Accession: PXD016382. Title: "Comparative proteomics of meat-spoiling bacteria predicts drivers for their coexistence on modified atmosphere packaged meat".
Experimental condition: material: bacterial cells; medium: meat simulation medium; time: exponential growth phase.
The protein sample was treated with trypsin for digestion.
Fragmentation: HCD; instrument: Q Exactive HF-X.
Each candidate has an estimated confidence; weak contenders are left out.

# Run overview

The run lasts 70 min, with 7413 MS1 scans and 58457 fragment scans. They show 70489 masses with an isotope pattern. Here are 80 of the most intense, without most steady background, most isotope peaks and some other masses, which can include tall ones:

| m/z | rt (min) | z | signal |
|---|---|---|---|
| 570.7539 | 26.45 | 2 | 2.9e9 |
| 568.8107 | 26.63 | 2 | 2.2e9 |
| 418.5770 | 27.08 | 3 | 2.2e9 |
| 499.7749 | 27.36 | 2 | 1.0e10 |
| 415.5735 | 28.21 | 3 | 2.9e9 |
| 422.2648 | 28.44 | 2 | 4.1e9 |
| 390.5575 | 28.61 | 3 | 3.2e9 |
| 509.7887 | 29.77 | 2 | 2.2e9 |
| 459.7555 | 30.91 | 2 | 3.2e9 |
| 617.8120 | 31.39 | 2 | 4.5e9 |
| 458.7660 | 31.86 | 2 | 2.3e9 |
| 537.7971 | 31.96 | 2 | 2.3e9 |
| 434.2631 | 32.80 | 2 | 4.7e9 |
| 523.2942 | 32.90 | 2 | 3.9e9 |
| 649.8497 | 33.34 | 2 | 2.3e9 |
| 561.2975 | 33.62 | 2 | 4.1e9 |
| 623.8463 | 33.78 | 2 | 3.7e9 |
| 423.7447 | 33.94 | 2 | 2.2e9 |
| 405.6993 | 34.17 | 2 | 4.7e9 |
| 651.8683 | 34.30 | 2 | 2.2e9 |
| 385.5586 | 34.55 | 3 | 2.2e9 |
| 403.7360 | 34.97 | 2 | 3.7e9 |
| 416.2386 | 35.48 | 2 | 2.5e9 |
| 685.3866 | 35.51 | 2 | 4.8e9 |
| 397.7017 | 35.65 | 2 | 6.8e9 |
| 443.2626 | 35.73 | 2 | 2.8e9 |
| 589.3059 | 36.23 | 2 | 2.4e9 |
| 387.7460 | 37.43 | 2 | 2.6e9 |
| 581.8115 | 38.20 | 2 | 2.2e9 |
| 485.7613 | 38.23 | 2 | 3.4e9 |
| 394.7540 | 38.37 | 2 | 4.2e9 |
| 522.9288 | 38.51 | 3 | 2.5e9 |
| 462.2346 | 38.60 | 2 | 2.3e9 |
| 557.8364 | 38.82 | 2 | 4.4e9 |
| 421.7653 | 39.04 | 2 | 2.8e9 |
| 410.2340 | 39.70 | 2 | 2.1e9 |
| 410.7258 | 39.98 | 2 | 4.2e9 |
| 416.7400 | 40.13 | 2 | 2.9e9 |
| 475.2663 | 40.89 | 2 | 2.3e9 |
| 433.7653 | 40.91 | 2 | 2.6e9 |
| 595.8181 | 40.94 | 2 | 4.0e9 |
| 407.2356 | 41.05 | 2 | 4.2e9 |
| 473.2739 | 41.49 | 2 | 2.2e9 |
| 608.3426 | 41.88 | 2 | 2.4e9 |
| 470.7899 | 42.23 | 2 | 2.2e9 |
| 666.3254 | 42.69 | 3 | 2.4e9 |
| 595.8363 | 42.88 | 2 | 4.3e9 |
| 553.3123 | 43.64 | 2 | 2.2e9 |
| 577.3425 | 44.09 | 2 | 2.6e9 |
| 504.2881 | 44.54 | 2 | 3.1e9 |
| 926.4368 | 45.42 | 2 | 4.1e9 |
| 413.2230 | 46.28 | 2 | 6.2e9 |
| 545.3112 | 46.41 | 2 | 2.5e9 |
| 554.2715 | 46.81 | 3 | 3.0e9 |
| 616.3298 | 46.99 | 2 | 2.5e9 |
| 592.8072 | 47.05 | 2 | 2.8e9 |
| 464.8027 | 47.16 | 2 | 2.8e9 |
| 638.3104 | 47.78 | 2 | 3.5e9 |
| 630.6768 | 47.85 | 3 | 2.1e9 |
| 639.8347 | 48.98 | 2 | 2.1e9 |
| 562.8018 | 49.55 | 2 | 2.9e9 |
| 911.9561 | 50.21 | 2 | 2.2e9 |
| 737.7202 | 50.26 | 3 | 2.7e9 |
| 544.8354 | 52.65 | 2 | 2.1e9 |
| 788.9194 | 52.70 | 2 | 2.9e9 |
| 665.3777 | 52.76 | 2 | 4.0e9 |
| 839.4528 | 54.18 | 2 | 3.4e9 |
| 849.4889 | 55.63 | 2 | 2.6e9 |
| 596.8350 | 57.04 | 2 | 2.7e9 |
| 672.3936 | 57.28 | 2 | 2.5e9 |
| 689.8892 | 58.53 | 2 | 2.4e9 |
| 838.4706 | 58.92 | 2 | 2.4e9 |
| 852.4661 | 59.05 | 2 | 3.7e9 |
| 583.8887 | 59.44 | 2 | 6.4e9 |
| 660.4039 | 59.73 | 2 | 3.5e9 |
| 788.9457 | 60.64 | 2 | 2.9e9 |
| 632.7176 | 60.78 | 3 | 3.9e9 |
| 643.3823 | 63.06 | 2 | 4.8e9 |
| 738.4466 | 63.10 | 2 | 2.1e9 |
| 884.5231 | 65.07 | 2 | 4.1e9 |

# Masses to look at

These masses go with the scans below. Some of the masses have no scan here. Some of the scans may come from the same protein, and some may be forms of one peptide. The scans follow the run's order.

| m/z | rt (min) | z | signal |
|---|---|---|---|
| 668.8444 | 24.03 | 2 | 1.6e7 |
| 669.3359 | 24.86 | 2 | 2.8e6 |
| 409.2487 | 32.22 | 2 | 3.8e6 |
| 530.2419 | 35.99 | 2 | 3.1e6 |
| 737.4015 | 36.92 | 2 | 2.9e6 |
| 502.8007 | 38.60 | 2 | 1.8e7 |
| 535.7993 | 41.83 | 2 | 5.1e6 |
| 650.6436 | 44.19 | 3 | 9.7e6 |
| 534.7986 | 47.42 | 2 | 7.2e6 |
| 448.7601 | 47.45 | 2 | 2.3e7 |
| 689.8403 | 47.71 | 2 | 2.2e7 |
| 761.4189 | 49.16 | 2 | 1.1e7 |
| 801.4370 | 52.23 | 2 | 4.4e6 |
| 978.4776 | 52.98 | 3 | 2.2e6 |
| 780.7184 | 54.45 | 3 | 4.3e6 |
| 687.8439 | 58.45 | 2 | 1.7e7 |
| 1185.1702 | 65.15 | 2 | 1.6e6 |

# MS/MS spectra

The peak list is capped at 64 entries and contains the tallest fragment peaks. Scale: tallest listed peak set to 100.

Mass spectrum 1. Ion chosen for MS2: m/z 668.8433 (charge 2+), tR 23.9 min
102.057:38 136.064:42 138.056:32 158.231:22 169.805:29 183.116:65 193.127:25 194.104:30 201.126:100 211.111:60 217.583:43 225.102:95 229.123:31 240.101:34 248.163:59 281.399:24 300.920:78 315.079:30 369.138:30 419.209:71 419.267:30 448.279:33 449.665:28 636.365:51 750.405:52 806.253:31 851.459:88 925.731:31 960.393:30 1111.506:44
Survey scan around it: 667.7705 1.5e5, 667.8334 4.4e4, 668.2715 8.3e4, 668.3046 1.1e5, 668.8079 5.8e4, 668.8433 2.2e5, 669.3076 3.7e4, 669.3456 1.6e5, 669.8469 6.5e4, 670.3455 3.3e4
Top candidate: EVEQTNSTTVTK
Assignment confidence: very likely
From: Penicillin-binding protein 2 (CNY62_01915, A0A291C174)
Annotation: 201.13 (a2), 851.46 (y8), 211.11 (b2-H2O), 248.16 (y2), 750.41 (y7), 636.37 (y6), 102.06 (a1), 448.28 (y4), 229.12 (b2)

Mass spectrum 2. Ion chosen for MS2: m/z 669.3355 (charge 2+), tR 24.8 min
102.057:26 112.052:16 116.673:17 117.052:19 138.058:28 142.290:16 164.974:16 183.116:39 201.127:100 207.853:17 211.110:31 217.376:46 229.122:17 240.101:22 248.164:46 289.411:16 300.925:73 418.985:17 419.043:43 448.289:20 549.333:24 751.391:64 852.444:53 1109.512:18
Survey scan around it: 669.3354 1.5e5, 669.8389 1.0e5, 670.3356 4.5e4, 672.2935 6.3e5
Compared with scan 1, the neutral mass is about 0.98 Da heavier. Recurring here: that scan's b2, y2 and y4. Shifted by that mass: that scan's y7 to 751.39, y8 to 852.44.
Top candidate: EVEQTN[Deamidated]STTVTK
Assignment confidence: very likely
From: Penicillin-binding protein 2 (CNY62_01915, A0A291C174)
Annotation: 201.13 (a2), 751.39 (y7), 852.44 (y8), 248.16 (y2), 211.11 (b2-H2O), 102.06 (a1), 549.33 (y5), 448.29 (y4), 229.12 (b2)

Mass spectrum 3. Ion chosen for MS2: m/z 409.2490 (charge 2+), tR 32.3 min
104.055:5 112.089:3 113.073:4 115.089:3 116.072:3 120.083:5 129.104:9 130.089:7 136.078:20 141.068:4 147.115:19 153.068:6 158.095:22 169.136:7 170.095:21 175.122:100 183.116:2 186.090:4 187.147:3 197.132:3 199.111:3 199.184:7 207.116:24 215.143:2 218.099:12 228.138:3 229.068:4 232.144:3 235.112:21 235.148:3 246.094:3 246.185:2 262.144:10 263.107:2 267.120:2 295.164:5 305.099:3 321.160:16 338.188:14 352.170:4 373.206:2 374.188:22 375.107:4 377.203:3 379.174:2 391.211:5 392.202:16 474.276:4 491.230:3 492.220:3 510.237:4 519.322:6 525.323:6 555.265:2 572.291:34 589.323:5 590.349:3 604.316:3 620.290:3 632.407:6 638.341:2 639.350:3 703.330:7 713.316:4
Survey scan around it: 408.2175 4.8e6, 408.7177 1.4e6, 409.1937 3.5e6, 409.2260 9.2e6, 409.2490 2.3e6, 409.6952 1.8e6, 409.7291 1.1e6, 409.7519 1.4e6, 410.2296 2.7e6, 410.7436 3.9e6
Top candidate: NALTTAVK
Assignment confidence: very likely
From: Putative ABC transporter, ATP-binding protein (BTBSAS_20161, A0A2X0S8J4)
Annotation: 158.10 (a2), 147.12 (y1), 129.10 (y1-H2O), 130.09 (y1-NH3), 519.32 (y5), 632.41 (y6), 186.09 (b2), 246.19 (y2)

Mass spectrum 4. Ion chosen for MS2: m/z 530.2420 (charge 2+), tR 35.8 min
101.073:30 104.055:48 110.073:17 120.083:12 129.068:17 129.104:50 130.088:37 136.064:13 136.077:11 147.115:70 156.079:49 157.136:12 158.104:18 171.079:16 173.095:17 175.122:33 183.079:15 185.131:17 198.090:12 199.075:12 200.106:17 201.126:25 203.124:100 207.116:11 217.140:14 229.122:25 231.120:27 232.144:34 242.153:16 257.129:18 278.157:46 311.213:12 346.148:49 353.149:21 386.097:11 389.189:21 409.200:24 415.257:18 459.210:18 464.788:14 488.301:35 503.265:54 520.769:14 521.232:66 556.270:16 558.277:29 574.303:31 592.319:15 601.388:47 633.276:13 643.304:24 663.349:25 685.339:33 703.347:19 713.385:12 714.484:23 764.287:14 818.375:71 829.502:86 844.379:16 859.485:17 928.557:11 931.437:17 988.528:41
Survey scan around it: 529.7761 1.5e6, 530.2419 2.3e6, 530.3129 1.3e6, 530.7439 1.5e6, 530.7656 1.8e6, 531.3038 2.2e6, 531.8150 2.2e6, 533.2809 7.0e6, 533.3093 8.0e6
Top candidate: QSSNSFMMK
Assignment confidence: near certain
From: Penicillin-binding protein 2 (CNY62_01915, A0A291C174)
Annotation: 147.12 (y1), 521.23 (prec-H2O++), 129.10 (y1-H2O), 104.06 (immonium M), 278.16 (y2), 130.09 (y1-NH3), 101.07 (a1), 643.30 (y5), 409.20 (y3), 556.27 (y4), 844.38 (y7), 633.28 (b6-H2O), 199.08 (b2-NH3), 198.09 (b2-H2O), 120.08 (immonium F)
Likely also present: MVDIIANKR (2+, m/z 530.31): 175.12 (y1), 231.12 (b2), 346.15 (b3), 488.30 (y4), 601.39 (y5), 829.50 (y7)

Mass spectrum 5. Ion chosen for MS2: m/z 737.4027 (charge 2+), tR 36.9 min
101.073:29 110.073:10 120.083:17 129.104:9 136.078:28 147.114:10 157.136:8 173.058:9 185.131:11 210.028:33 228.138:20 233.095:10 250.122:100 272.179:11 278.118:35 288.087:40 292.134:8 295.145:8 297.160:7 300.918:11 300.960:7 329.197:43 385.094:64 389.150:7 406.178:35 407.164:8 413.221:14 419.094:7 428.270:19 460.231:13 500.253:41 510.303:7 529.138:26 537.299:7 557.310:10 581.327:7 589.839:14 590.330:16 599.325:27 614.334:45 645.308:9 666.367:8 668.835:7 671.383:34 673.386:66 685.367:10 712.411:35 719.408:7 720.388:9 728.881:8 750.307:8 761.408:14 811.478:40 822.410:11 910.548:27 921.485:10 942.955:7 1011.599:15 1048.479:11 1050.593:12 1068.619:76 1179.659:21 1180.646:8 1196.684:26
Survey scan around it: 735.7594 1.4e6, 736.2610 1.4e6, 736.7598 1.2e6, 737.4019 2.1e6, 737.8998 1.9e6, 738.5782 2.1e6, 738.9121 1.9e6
Top candidate: NYQGTVVLVSHEK
Assignment confidence: near certain
From: Putative ABC transporter, ATP-binding protein (BTBSAS_20161, A0A2X0S8J4)
Annotation: 250.12 (a2), 1068.62 (y10), 500.25 (y4), 811.48 (y7), 406.18 (b3), 278.12 (b2), 712.41 (y6), 101.07 (immonium Q), 136.08 (immonium Y), 910.55 (y8), 599.33 (y5), 1196.68 (y11), 1179.66 (y11-NH3), 590.33 (y11-NH3++), 1011.60 (y9), 589.84 (y11-H2O++), 413.22 (y3), 110.07 (immonium H), 147.11 (y1), 129.10 (y1-H2O), 645.31 (b6-H2O), 292.13 (YQ internal), 728.88 (prec-NH3++), 389.15 (b3-NH3)

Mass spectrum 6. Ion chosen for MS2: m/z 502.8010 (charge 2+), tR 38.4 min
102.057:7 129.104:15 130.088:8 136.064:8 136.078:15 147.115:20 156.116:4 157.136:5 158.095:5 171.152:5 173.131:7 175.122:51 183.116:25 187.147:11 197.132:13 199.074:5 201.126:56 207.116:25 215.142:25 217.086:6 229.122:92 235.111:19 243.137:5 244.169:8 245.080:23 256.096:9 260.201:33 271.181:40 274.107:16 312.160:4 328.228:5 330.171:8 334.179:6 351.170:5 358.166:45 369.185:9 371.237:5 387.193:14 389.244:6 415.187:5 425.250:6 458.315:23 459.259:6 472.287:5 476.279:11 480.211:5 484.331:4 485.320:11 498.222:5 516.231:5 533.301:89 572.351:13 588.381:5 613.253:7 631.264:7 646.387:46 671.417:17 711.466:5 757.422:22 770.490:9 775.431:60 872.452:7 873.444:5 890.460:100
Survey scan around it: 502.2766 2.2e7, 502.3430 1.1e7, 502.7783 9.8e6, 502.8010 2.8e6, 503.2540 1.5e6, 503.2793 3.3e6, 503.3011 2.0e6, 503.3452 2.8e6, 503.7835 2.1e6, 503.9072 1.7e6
Top candidate: AYVVITNPK
Assignment confidence: very likely
From: Penicillin-binding protein 2 (CNY62_01915, A0A291C174)
Annotation: 207.12 (a2), 147.12 (y1), 235.11 (b2), 671.42 (y6), 136.08 (immonium Y), 129.10 (y1-H2O), 572.35 (y5), 770.49 (y7), 244.17 (y2), 130.09 (y1-NH3), 334.18 (b3), 459.26 (y4)
Likely also present: IDEIGSEIK (2+, m/z 502.28): 229.12 (b2), 260.20 (y2), 358.17 (b3), 389.24 (y3), 476.28 (y4), 533.30 (y5), 646.39 (y6), 775.43 (y7), 890.46 (y8)

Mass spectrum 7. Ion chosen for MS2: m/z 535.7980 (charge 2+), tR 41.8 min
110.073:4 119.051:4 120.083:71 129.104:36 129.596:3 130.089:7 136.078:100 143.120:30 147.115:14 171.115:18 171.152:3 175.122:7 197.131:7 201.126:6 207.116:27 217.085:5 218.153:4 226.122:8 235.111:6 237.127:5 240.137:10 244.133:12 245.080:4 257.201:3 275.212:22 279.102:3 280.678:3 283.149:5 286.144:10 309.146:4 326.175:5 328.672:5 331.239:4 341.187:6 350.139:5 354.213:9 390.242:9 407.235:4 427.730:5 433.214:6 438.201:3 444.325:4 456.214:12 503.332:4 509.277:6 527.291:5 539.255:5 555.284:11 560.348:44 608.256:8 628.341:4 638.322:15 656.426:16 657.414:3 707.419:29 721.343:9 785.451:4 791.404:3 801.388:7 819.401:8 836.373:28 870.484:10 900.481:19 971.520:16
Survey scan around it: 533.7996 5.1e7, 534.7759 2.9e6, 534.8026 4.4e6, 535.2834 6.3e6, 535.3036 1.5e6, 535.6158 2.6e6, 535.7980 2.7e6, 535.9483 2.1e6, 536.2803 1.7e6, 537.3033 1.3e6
Top candidate: VADEPDLLAK
Assignment confidence: near certain
From: Putative ABC transporter, ATP-binding protein (BTBSAS_20161, A0A2X0S8J4)
Annotation: 129.10 (y1-H2O), 143.12 (a2), 900.48 (y8), 171.12 (b2), 971.52 (y9), 147.12 (y1), 286.14 (b3), 130.09 (y1-NH3), 201.13 (y2-NH3), 785.45 (y7), 444.33 (y4), 331.24 (y3), 218.15 (y2)

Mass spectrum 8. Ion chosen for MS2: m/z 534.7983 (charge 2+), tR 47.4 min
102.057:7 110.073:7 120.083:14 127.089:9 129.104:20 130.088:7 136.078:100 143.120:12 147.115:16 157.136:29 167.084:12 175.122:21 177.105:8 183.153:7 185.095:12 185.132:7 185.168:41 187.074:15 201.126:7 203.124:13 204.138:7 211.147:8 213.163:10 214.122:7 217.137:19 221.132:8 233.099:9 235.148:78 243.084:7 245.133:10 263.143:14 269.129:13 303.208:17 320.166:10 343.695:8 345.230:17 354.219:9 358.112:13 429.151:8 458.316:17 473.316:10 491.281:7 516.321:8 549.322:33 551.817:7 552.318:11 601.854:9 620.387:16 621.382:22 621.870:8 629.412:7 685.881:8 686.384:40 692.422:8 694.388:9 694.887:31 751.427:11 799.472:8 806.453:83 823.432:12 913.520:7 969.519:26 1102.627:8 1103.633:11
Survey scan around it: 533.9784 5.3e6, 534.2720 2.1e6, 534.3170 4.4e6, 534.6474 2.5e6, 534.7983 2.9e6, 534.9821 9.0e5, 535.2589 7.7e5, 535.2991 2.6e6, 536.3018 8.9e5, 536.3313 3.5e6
Top candidate: VYGEFGLGVK
Assignment confidence: near certain
From: Penicillin-binding protein 2 (CNY62_01915, A0A291C174)
Annotation: 136.08 (immonium Y), 806.45 (y8), 235.15 (a2), 969.52 (y9), 129.10 (y1-H2O), 303.21 (y3), 620.39 (y6), 147.12 (y1), 120.08 (immonium F), 263.14 (b2), 320.17 (b3), 473.32 (y5), 245.13 (b2-H2O), 102.06 (immonium E), 130.09 (y1-NH3)
Likely also present: EMDAYIGLR (2+, m/z 534.27): 175.12 (y1), 345.23 (y3), 458.32 (y4), 621.38 (y5), 692.42 (y6)

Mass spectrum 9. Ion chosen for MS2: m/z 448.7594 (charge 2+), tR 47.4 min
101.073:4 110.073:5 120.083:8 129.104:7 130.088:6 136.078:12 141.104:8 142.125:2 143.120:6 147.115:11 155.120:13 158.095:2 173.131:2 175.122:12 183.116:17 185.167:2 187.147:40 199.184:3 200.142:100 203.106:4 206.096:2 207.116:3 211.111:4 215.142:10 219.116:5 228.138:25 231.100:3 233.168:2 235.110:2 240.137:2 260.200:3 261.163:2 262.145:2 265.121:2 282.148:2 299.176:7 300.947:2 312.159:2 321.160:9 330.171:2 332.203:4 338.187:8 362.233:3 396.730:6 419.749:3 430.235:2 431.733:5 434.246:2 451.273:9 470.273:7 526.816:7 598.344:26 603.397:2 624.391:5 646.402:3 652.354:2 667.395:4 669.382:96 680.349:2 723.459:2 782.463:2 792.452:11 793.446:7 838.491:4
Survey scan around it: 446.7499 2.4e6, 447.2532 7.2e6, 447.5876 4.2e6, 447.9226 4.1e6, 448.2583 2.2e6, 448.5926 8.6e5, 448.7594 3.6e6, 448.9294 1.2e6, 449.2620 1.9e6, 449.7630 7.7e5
Top candidate: NIAFIYR
Assignment confidence: near certain
From: Penicillin-binding protein 2 (CNY62_01915, A0A291C174)
Annotation: 200.14 (a2), 669.38 (y5), 598.34 (y4), 228.14 (b2), 175.12 (y1), 136.08 (immonium Y), 321.16 (y2-NH3), 451.27 (y3), 338.19 (y2), 120.08 (immonium F), 299.18 (b3), 219.12 (AF internal), 211.11 (b2-NH3), 332.20 (IAF internal), 434.25 (y3-NH3), 233.17 (FI-CO internal), 261.16 (FI internal), 158.10 (y1-NH3), 282.15 (b3-NH3), 782.46 (y6), 652.35 (y5-NH3)

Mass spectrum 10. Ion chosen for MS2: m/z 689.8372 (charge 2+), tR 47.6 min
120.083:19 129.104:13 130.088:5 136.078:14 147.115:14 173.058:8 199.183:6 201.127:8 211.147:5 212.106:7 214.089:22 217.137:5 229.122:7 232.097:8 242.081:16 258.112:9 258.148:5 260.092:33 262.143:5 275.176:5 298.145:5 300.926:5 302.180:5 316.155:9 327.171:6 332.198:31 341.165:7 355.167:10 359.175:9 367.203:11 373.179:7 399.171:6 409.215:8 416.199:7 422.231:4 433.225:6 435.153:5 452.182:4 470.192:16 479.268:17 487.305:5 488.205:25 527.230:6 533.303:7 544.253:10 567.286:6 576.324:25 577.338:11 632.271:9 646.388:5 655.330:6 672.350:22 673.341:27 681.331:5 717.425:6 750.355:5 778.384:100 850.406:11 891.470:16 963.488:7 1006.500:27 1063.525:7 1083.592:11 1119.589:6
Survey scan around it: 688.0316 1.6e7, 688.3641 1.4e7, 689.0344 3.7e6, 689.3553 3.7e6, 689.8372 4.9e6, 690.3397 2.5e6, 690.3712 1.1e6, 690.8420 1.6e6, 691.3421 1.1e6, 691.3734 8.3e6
Top candidate: DGSLDIPNSAFDK
Assignment confidence: near certain
From: Penicillin-binding protein 2 (CNY62_01915, A0A291C174)
Annotation: 778.38 (y7), 260.09 (b3), 1006.50 (y9), 488.21 (b5), 120.08 (immonium F), 242.08 (b3-H2O), 470.19 (b5-H2O), 891.47 (y8), 147.12 (y1), 129.10 (y1-H2O), 355.17 (b4-H2O), 316.16 (SLD internal), 232.10 (a3), 173.06 (b2), 409.22 (y3), 201.13 (SL internal), 212.11 (PN internal), 341.17 (y6++), 373.18 (b4), 229.12 (LD internal), 1119.59 (y10), 567.29 (y5), 262.14 (y2), 298.15 (SLD-H2O internal), 130.09 (y1-NH3), 681.33 (y6), 258.15 (GSL internal), 211.15 (IP internal)

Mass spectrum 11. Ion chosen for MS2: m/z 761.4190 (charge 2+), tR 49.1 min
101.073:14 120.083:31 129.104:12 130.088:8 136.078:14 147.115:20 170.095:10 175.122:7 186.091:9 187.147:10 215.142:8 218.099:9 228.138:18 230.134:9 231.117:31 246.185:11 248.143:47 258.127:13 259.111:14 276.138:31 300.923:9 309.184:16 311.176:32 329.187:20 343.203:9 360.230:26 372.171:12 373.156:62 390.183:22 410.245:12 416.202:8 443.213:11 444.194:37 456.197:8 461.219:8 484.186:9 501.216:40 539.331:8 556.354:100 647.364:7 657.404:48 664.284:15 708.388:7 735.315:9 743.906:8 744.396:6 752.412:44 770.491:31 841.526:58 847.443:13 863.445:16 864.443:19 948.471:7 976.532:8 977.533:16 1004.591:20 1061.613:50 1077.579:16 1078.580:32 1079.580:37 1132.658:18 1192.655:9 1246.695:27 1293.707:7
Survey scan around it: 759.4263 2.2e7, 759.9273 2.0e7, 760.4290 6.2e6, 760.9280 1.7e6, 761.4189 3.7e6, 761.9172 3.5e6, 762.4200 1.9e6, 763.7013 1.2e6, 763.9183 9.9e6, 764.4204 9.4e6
Top candidate: QFNAGYALTPVNVK
Assignment confidence: near certain
From: Penicillin-binding protein 2 (CNY62_01915, A0A291C174)
Annotation: 556.35 (y5), 373.16 (b3-NH3), 841.53 (y8), 1061.61 (y10), 657.40 (y6), 248.14 (a2), 752.41 (prec-H2O++), 501.22 (b5-NH3), 444.19 (b4-NH3), 311.18 (PVN internal), 120.08 (immonium F), 770.49 (y7), 276.14 (b2), 1246.70 (y12), 360.23 (y3), 390.18 (b3), 1004.59 (y9), 147.12 (y1), 1132.66 (y11), 664.28 (b6-NH3), 259.11 (b2-NH3), 101.07 (a1), 136.08 (immonium Y), 258.13 (b2-H2O), 372.17 (b3-H2O), 129.10 (y1-H2O), 410.25 (PVNV internal), 443.21 (b4-H2O), 246.19 (y2), 187.15 (LT-CO internal), 735.32 (b7-NH3), 343.20 (y3-NH3), 186.09 (NA internal), 461.22 (b4), 215.14 (LT internal), 539.33 (y5-NH3), 130.09 (y1-NH3), 948.47 (b9-H2O)

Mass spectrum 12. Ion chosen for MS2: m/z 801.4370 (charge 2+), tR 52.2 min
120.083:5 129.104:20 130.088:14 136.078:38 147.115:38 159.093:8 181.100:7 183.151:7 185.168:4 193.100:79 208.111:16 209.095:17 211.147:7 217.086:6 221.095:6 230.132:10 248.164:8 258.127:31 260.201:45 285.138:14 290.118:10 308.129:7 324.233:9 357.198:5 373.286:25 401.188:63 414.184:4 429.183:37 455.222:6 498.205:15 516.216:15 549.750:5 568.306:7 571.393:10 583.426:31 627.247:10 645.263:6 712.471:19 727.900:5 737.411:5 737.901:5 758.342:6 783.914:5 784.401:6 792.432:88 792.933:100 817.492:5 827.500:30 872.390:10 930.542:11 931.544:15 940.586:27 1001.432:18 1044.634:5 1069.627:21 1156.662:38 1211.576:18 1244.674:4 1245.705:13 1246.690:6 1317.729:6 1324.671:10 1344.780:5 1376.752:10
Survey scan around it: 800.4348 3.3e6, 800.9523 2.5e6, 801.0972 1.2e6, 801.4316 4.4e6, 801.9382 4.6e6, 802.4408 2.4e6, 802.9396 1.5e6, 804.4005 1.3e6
Top candidate: QPGYSEIDEPIILK
Assignment confidence: near certain
From: Penicillin-binding protein 2 (CNY62_01915, A0A291C174)
Annotation: 792.93 (prec-H2O++ 13C), 792.43 (prec-H2O++), 193.10 (GY-CO internal), 260.20 (y2), 147.12 (y1), 1156.66 (y10), 136.08 (immonium Y), 429.18 (b4-NH3), 583.43 (y5), 827.50 (y7), 940.59 (y8), 373.29 (y3), 1069.63 (y9), 129.10 (y1-H2O), 712.47 (y6), 1211.58 (b11-H2O), 1001.43 (b9-H2O), 209.10 (b2-NH3), 208.11 (b2-H2O), 516.22 (b5-NH3), 130.09 (y1-NH3), 1324.67 (b12-H2O), 290.12 (GYS-H2O internal), 872.39 (b8-H2O), 1376.75 (y12), 324.23 (PII internal), 183.15 (PI-CO internal), 211.15 (PI internal), 308.13 (GYS internal), 758.34 (b7-NH3), 645.26 (b6-NH3), 221.10 (GY internal), 455.22 (IDEP internal), 217.09 (SE internal), 737.41 (y13++)

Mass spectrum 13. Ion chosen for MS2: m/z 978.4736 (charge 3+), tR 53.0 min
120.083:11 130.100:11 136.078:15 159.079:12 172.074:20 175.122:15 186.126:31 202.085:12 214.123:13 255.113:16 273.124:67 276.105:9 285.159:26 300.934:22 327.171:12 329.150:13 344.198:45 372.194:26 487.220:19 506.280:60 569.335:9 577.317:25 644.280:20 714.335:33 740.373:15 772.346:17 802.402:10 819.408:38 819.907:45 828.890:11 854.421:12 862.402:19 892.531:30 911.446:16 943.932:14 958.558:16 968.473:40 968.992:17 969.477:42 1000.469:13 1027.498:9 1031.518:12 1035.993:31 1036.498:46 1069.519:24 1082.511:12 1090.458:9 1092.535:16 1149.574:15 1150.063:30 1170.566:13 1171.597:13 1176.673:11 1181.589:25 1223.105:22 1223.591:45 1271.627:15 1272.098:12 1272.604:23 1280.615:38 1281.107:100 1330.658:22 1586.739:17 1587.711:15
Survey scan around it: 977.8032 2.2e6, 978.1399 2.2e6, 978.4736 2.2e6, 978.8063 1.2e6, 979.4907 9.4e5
Top candidate: ASNVDFNIALYHGEETTTGGNYAPFSR selected as M+2
Assignment confidence: very likely
Other possibilities: ASNVDFN[Deamidated]IALYHGEETTTGGNYAPFSR selected as M+1 - long shot
From: DNA repair exonuclease (CNY62_03335, A0A291BW37)
Annotation (best match): 1281.11 (y23++ 13C), 273.12 (b3), 506.28 (y4), 1036.50 (y19++ 13C), 344.20 (a4), 969.48 (y9 13C), 968.47 (y9), 1280.62 (y23++), 1035.99 (y19++), 372.19 (b4), 577.32 (y5), 1069.52 (y10), 1272.60 (y23-NH3++ 13C), 1223.11 (y22++), 487.22 (b5), 862.40 (y16++), 1586.74 (y15), 1092.54 (y20++), 255.11 (b3-H2O), 911.45 (y8), 1149.57 (y21++), 175.12 (y1), 740.37 (y6), 136.08 (immonium Y), 1271.63 (y12), 943.93 (y17++), 1170.57 (y11), 1000.47 (y18++), 329.15 (NVD internal), 159.08 (b2), 1272.10 (y23-NH3++), 854.42 (y7), 120.08 (immonium F)

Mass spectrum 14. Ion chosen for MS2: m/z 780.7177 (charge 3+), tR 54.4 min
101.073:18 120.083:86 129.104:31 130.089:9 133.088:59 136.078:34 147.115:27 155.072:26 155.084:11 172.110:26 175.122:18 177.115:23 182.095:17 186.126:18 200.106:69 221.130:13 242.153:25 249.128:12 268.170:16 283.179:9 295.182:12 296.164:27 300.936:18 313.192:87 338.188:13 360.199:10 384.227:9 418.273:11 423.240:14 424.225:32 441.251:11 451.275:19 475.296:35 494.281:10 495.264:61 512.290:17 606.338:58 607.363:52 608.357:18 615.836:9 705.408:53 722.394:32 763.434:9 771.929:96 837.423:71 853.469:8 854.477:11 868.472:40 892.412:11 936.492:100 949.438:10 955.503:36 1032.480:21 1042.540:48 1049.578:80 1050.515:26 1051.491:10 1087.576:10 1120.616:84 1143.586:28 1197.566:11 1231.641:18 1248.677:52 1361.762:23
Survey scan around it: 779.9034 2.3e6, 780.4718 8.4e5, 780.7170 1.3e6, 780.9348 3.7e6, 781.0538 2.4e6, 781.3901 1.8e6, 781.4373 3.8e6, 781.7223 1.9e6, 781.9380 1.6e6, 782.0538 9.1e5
Top candidate: GKFEDDSLGTFTSSYVMGSAIK
Assignment confidence: near certain
From: Penicillin-binding protein 2 (CNY62_01915, A0A291C174)
Annotation: 120.08 (immonium F), 606.34 (y6), 705.41 (y7), 1042.54 (y10), 868.47 (y8), 955.50 (y9), 475.30 (y5), 136.08 (immonium Y), 129.10 (y1-H2O), 1143.59 (y11), 147.12 (y1), 1032.48 (b10-H2O), 186.13 (b2), 418.27 (y4), 892.41 (b8), 1197.57 (b11), 949.44 (b9), 130.09 (y1-NH3)
Likely also present: QAIQALVDDGVLYR (2+, m/z 780.94): 175.12 (y1), 200.11 (b2), 313.19 (b3), 338.19 (y2), 441.25 (b4), 451.28 (y3), 512.29 (b5), 607.36 (y5), 722.39 (y6), 837.42 (y7), 936.49 (y8), 1049.58 (y9), 1120.62 (y10), 1248.68 (y11), 1361.76 (y12)

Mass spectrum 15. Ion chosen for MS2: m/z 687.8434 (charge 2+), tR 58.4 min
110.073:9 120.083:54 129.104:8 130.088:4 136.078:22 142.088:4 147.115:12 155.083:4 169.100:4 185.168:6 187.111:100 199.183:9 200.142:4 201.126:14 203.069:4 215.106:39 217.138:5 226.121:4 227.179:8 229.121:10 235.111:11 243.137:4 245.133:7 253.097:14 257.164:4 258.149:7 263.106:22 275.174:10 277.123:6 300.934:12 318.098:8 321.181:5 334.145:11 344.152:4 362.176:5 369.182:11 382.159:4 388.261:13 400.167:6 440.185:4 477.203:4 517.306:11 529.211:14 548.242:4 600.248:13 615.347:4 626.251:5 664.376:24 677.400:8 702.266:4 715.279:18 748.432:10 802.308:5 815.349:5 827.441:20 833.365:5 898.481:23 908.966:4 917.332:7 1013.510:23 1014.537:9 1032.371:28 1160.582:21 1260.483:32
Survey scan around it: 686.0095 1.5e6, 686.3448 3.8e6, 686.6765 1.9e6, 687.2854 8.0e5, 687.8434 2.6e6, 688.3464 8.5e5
Top candidate: DVFDAYFELQK
Assignment confidence: near certain
From: Penicillin-binding protein 2 (CNY62_01915, A0A291C174)
Annotation: 187.11 (a2), 120.08 (immonium F), 215.11 (b2), 664.38 (y5), 1013.51 (y8), 898.48 (y7), 136.08 (immonium Y), 263.11 (FD internal), 1160.58 (y9), 827.44 (y6), 388.26 (y3), 147.12 (y1), 517.31 (y4), 235.11 (AY internal), 334.15 (FDA internal), 275.17 (y2), 129.10 (y1-H2O), 258.15 (y2-NH3), 277.12 (FE internal), 362.18 (b3), 130.09 (y1-NH3), 440.19 (YFE internal), 257.16 (y2-H2O), 243.14 (EL internal), 477.20 (b4), 548.24 (b5)

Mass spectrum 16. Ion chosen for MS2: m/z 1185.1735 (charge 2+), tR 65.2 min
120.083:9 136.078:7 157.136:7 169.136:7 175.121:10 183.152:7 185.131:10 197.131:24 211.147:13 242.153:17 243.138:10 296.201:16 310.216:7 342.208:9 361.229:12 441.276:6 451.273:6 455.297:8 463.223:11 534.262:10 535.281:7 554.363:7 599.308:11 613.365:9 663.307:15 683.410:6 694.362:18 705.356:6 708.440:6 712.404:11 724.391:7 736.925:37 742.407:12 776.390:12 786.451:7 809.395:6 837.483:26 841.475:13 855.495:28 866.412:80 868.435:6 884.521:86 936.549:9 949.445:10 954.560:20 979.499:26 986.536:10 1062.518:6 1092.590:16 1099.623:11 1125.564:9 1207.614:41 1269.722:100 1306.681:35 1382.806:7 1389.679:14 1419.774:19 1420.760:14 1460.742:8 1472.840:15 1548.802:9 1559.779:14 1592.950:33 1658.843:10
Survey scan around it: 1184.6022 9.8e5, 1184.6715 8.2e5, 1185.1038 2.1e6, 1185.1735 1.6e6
Top candidate: LEIGYEAPLLPPINLSITTGEK selected as M+1
Assignment confidence: very likely
From: Putative ABC transporter, ATP-binding protein (BTBSAS_20161, A0A2X0S8J4)
Annotation: 1269.72 (y12), 1592.95 (y15), 776.39 (b7), 1099.62 (b10), 243.14 (b2), 986.54 (b9), 1382.81 (y13), 535.28 (y5), 136.08 (immonium Y), 705.36 (b6)

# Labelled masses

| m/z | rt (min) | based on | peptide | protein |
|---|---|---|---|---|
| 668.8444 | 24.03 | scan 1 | EVEQTNSTTVTK | Penicillin-binding protein 2 (A0A291C174) |
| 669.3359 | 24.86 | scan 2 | EVEQTN[Deamidated]STTVTK | Penicillin-binding protein 2 (A0A291C174) |
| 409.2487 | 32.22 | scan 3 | NALTTAVK | Putative ABC transporter, ATP-binding protein (A0A2X0S8J4) |
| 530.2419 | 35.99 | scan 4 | QSSNSFMMK | Penicillin-binding protein 2 (A0A291C174) |
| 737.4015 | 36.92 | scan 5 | NYQGTVVLVSHEK | Putative ABC transporter, ATP-binding protein (A0A2X0S8J4) |
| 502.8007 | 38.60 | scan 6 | AYVVITNPK | Penicillin-binding protein 2 (A0A291C174) |
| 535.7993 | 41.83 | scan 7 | VADEPDLLAK | Putative ABC transporter, ATP-binding protein (A0A2X0S8J4) |
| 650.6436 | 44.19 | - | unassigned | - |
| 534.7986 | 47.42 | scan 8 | VYGEFGLGVK | Penicillin-binding protein 2 (A0A291C174) |
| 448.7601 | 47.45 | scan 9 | NIAFIYR | Penicillin-binding protein 2 (A0A291C174) |
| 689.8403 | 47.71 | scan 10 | DGSLDIPNSAFDK | Penicillin-binding protein 2 (A0A291C174) |
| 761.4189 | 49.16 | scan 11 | QFNAGYALTPVNVK | Penicillin-binding protein 2 (A0A291C174) |
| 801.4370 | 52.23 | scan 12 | QPGYSEIDEPIILK | Penicillin-binding protein 2 (A0A291C174) |
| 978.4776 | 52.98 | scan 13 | ASNVDFNIALYHGEETTTGGNYAPFSR selected as M+2 | DNA repair exonuclease (A0A291BW37) |
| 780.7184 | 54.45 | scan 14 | GKFEDDSLGTFTSSYVMGSAIK | Penicillin-binding protein 2 (A0A291C174) |
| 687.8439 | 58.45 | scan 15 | DVFDAYFELQK | Penicillin-binding protein 2 (A0A291C174) |
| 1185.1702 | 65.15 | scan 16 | LEIGYEAPLLPPINLSITTGEK selected as M+1 | Putative ABC transporter, ATP-binding protein (A0A2X0S8J4) |

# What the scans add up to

- Scans 1, 2, 4, 6, 8, 9, 10, 11, 12, 14 and 15: 10 peptides of Penicillin-binding protein 2 (CNY62_01915, A0A291C174). These scans cover residues 48-59, 172-192, 343-351, 366-387, 400-413, 438-446, 459-471, 475-484 and 678-688 of its 708 residues.
- Scans 3, 5, 7 and 16: 4 peptides of Putative ABC transporter, ATP-binding protein (BTBSAS_20161, A0A2X0S8J4). These scans cover residues 108-117, 325-346 and 472-492 of its 521 residues.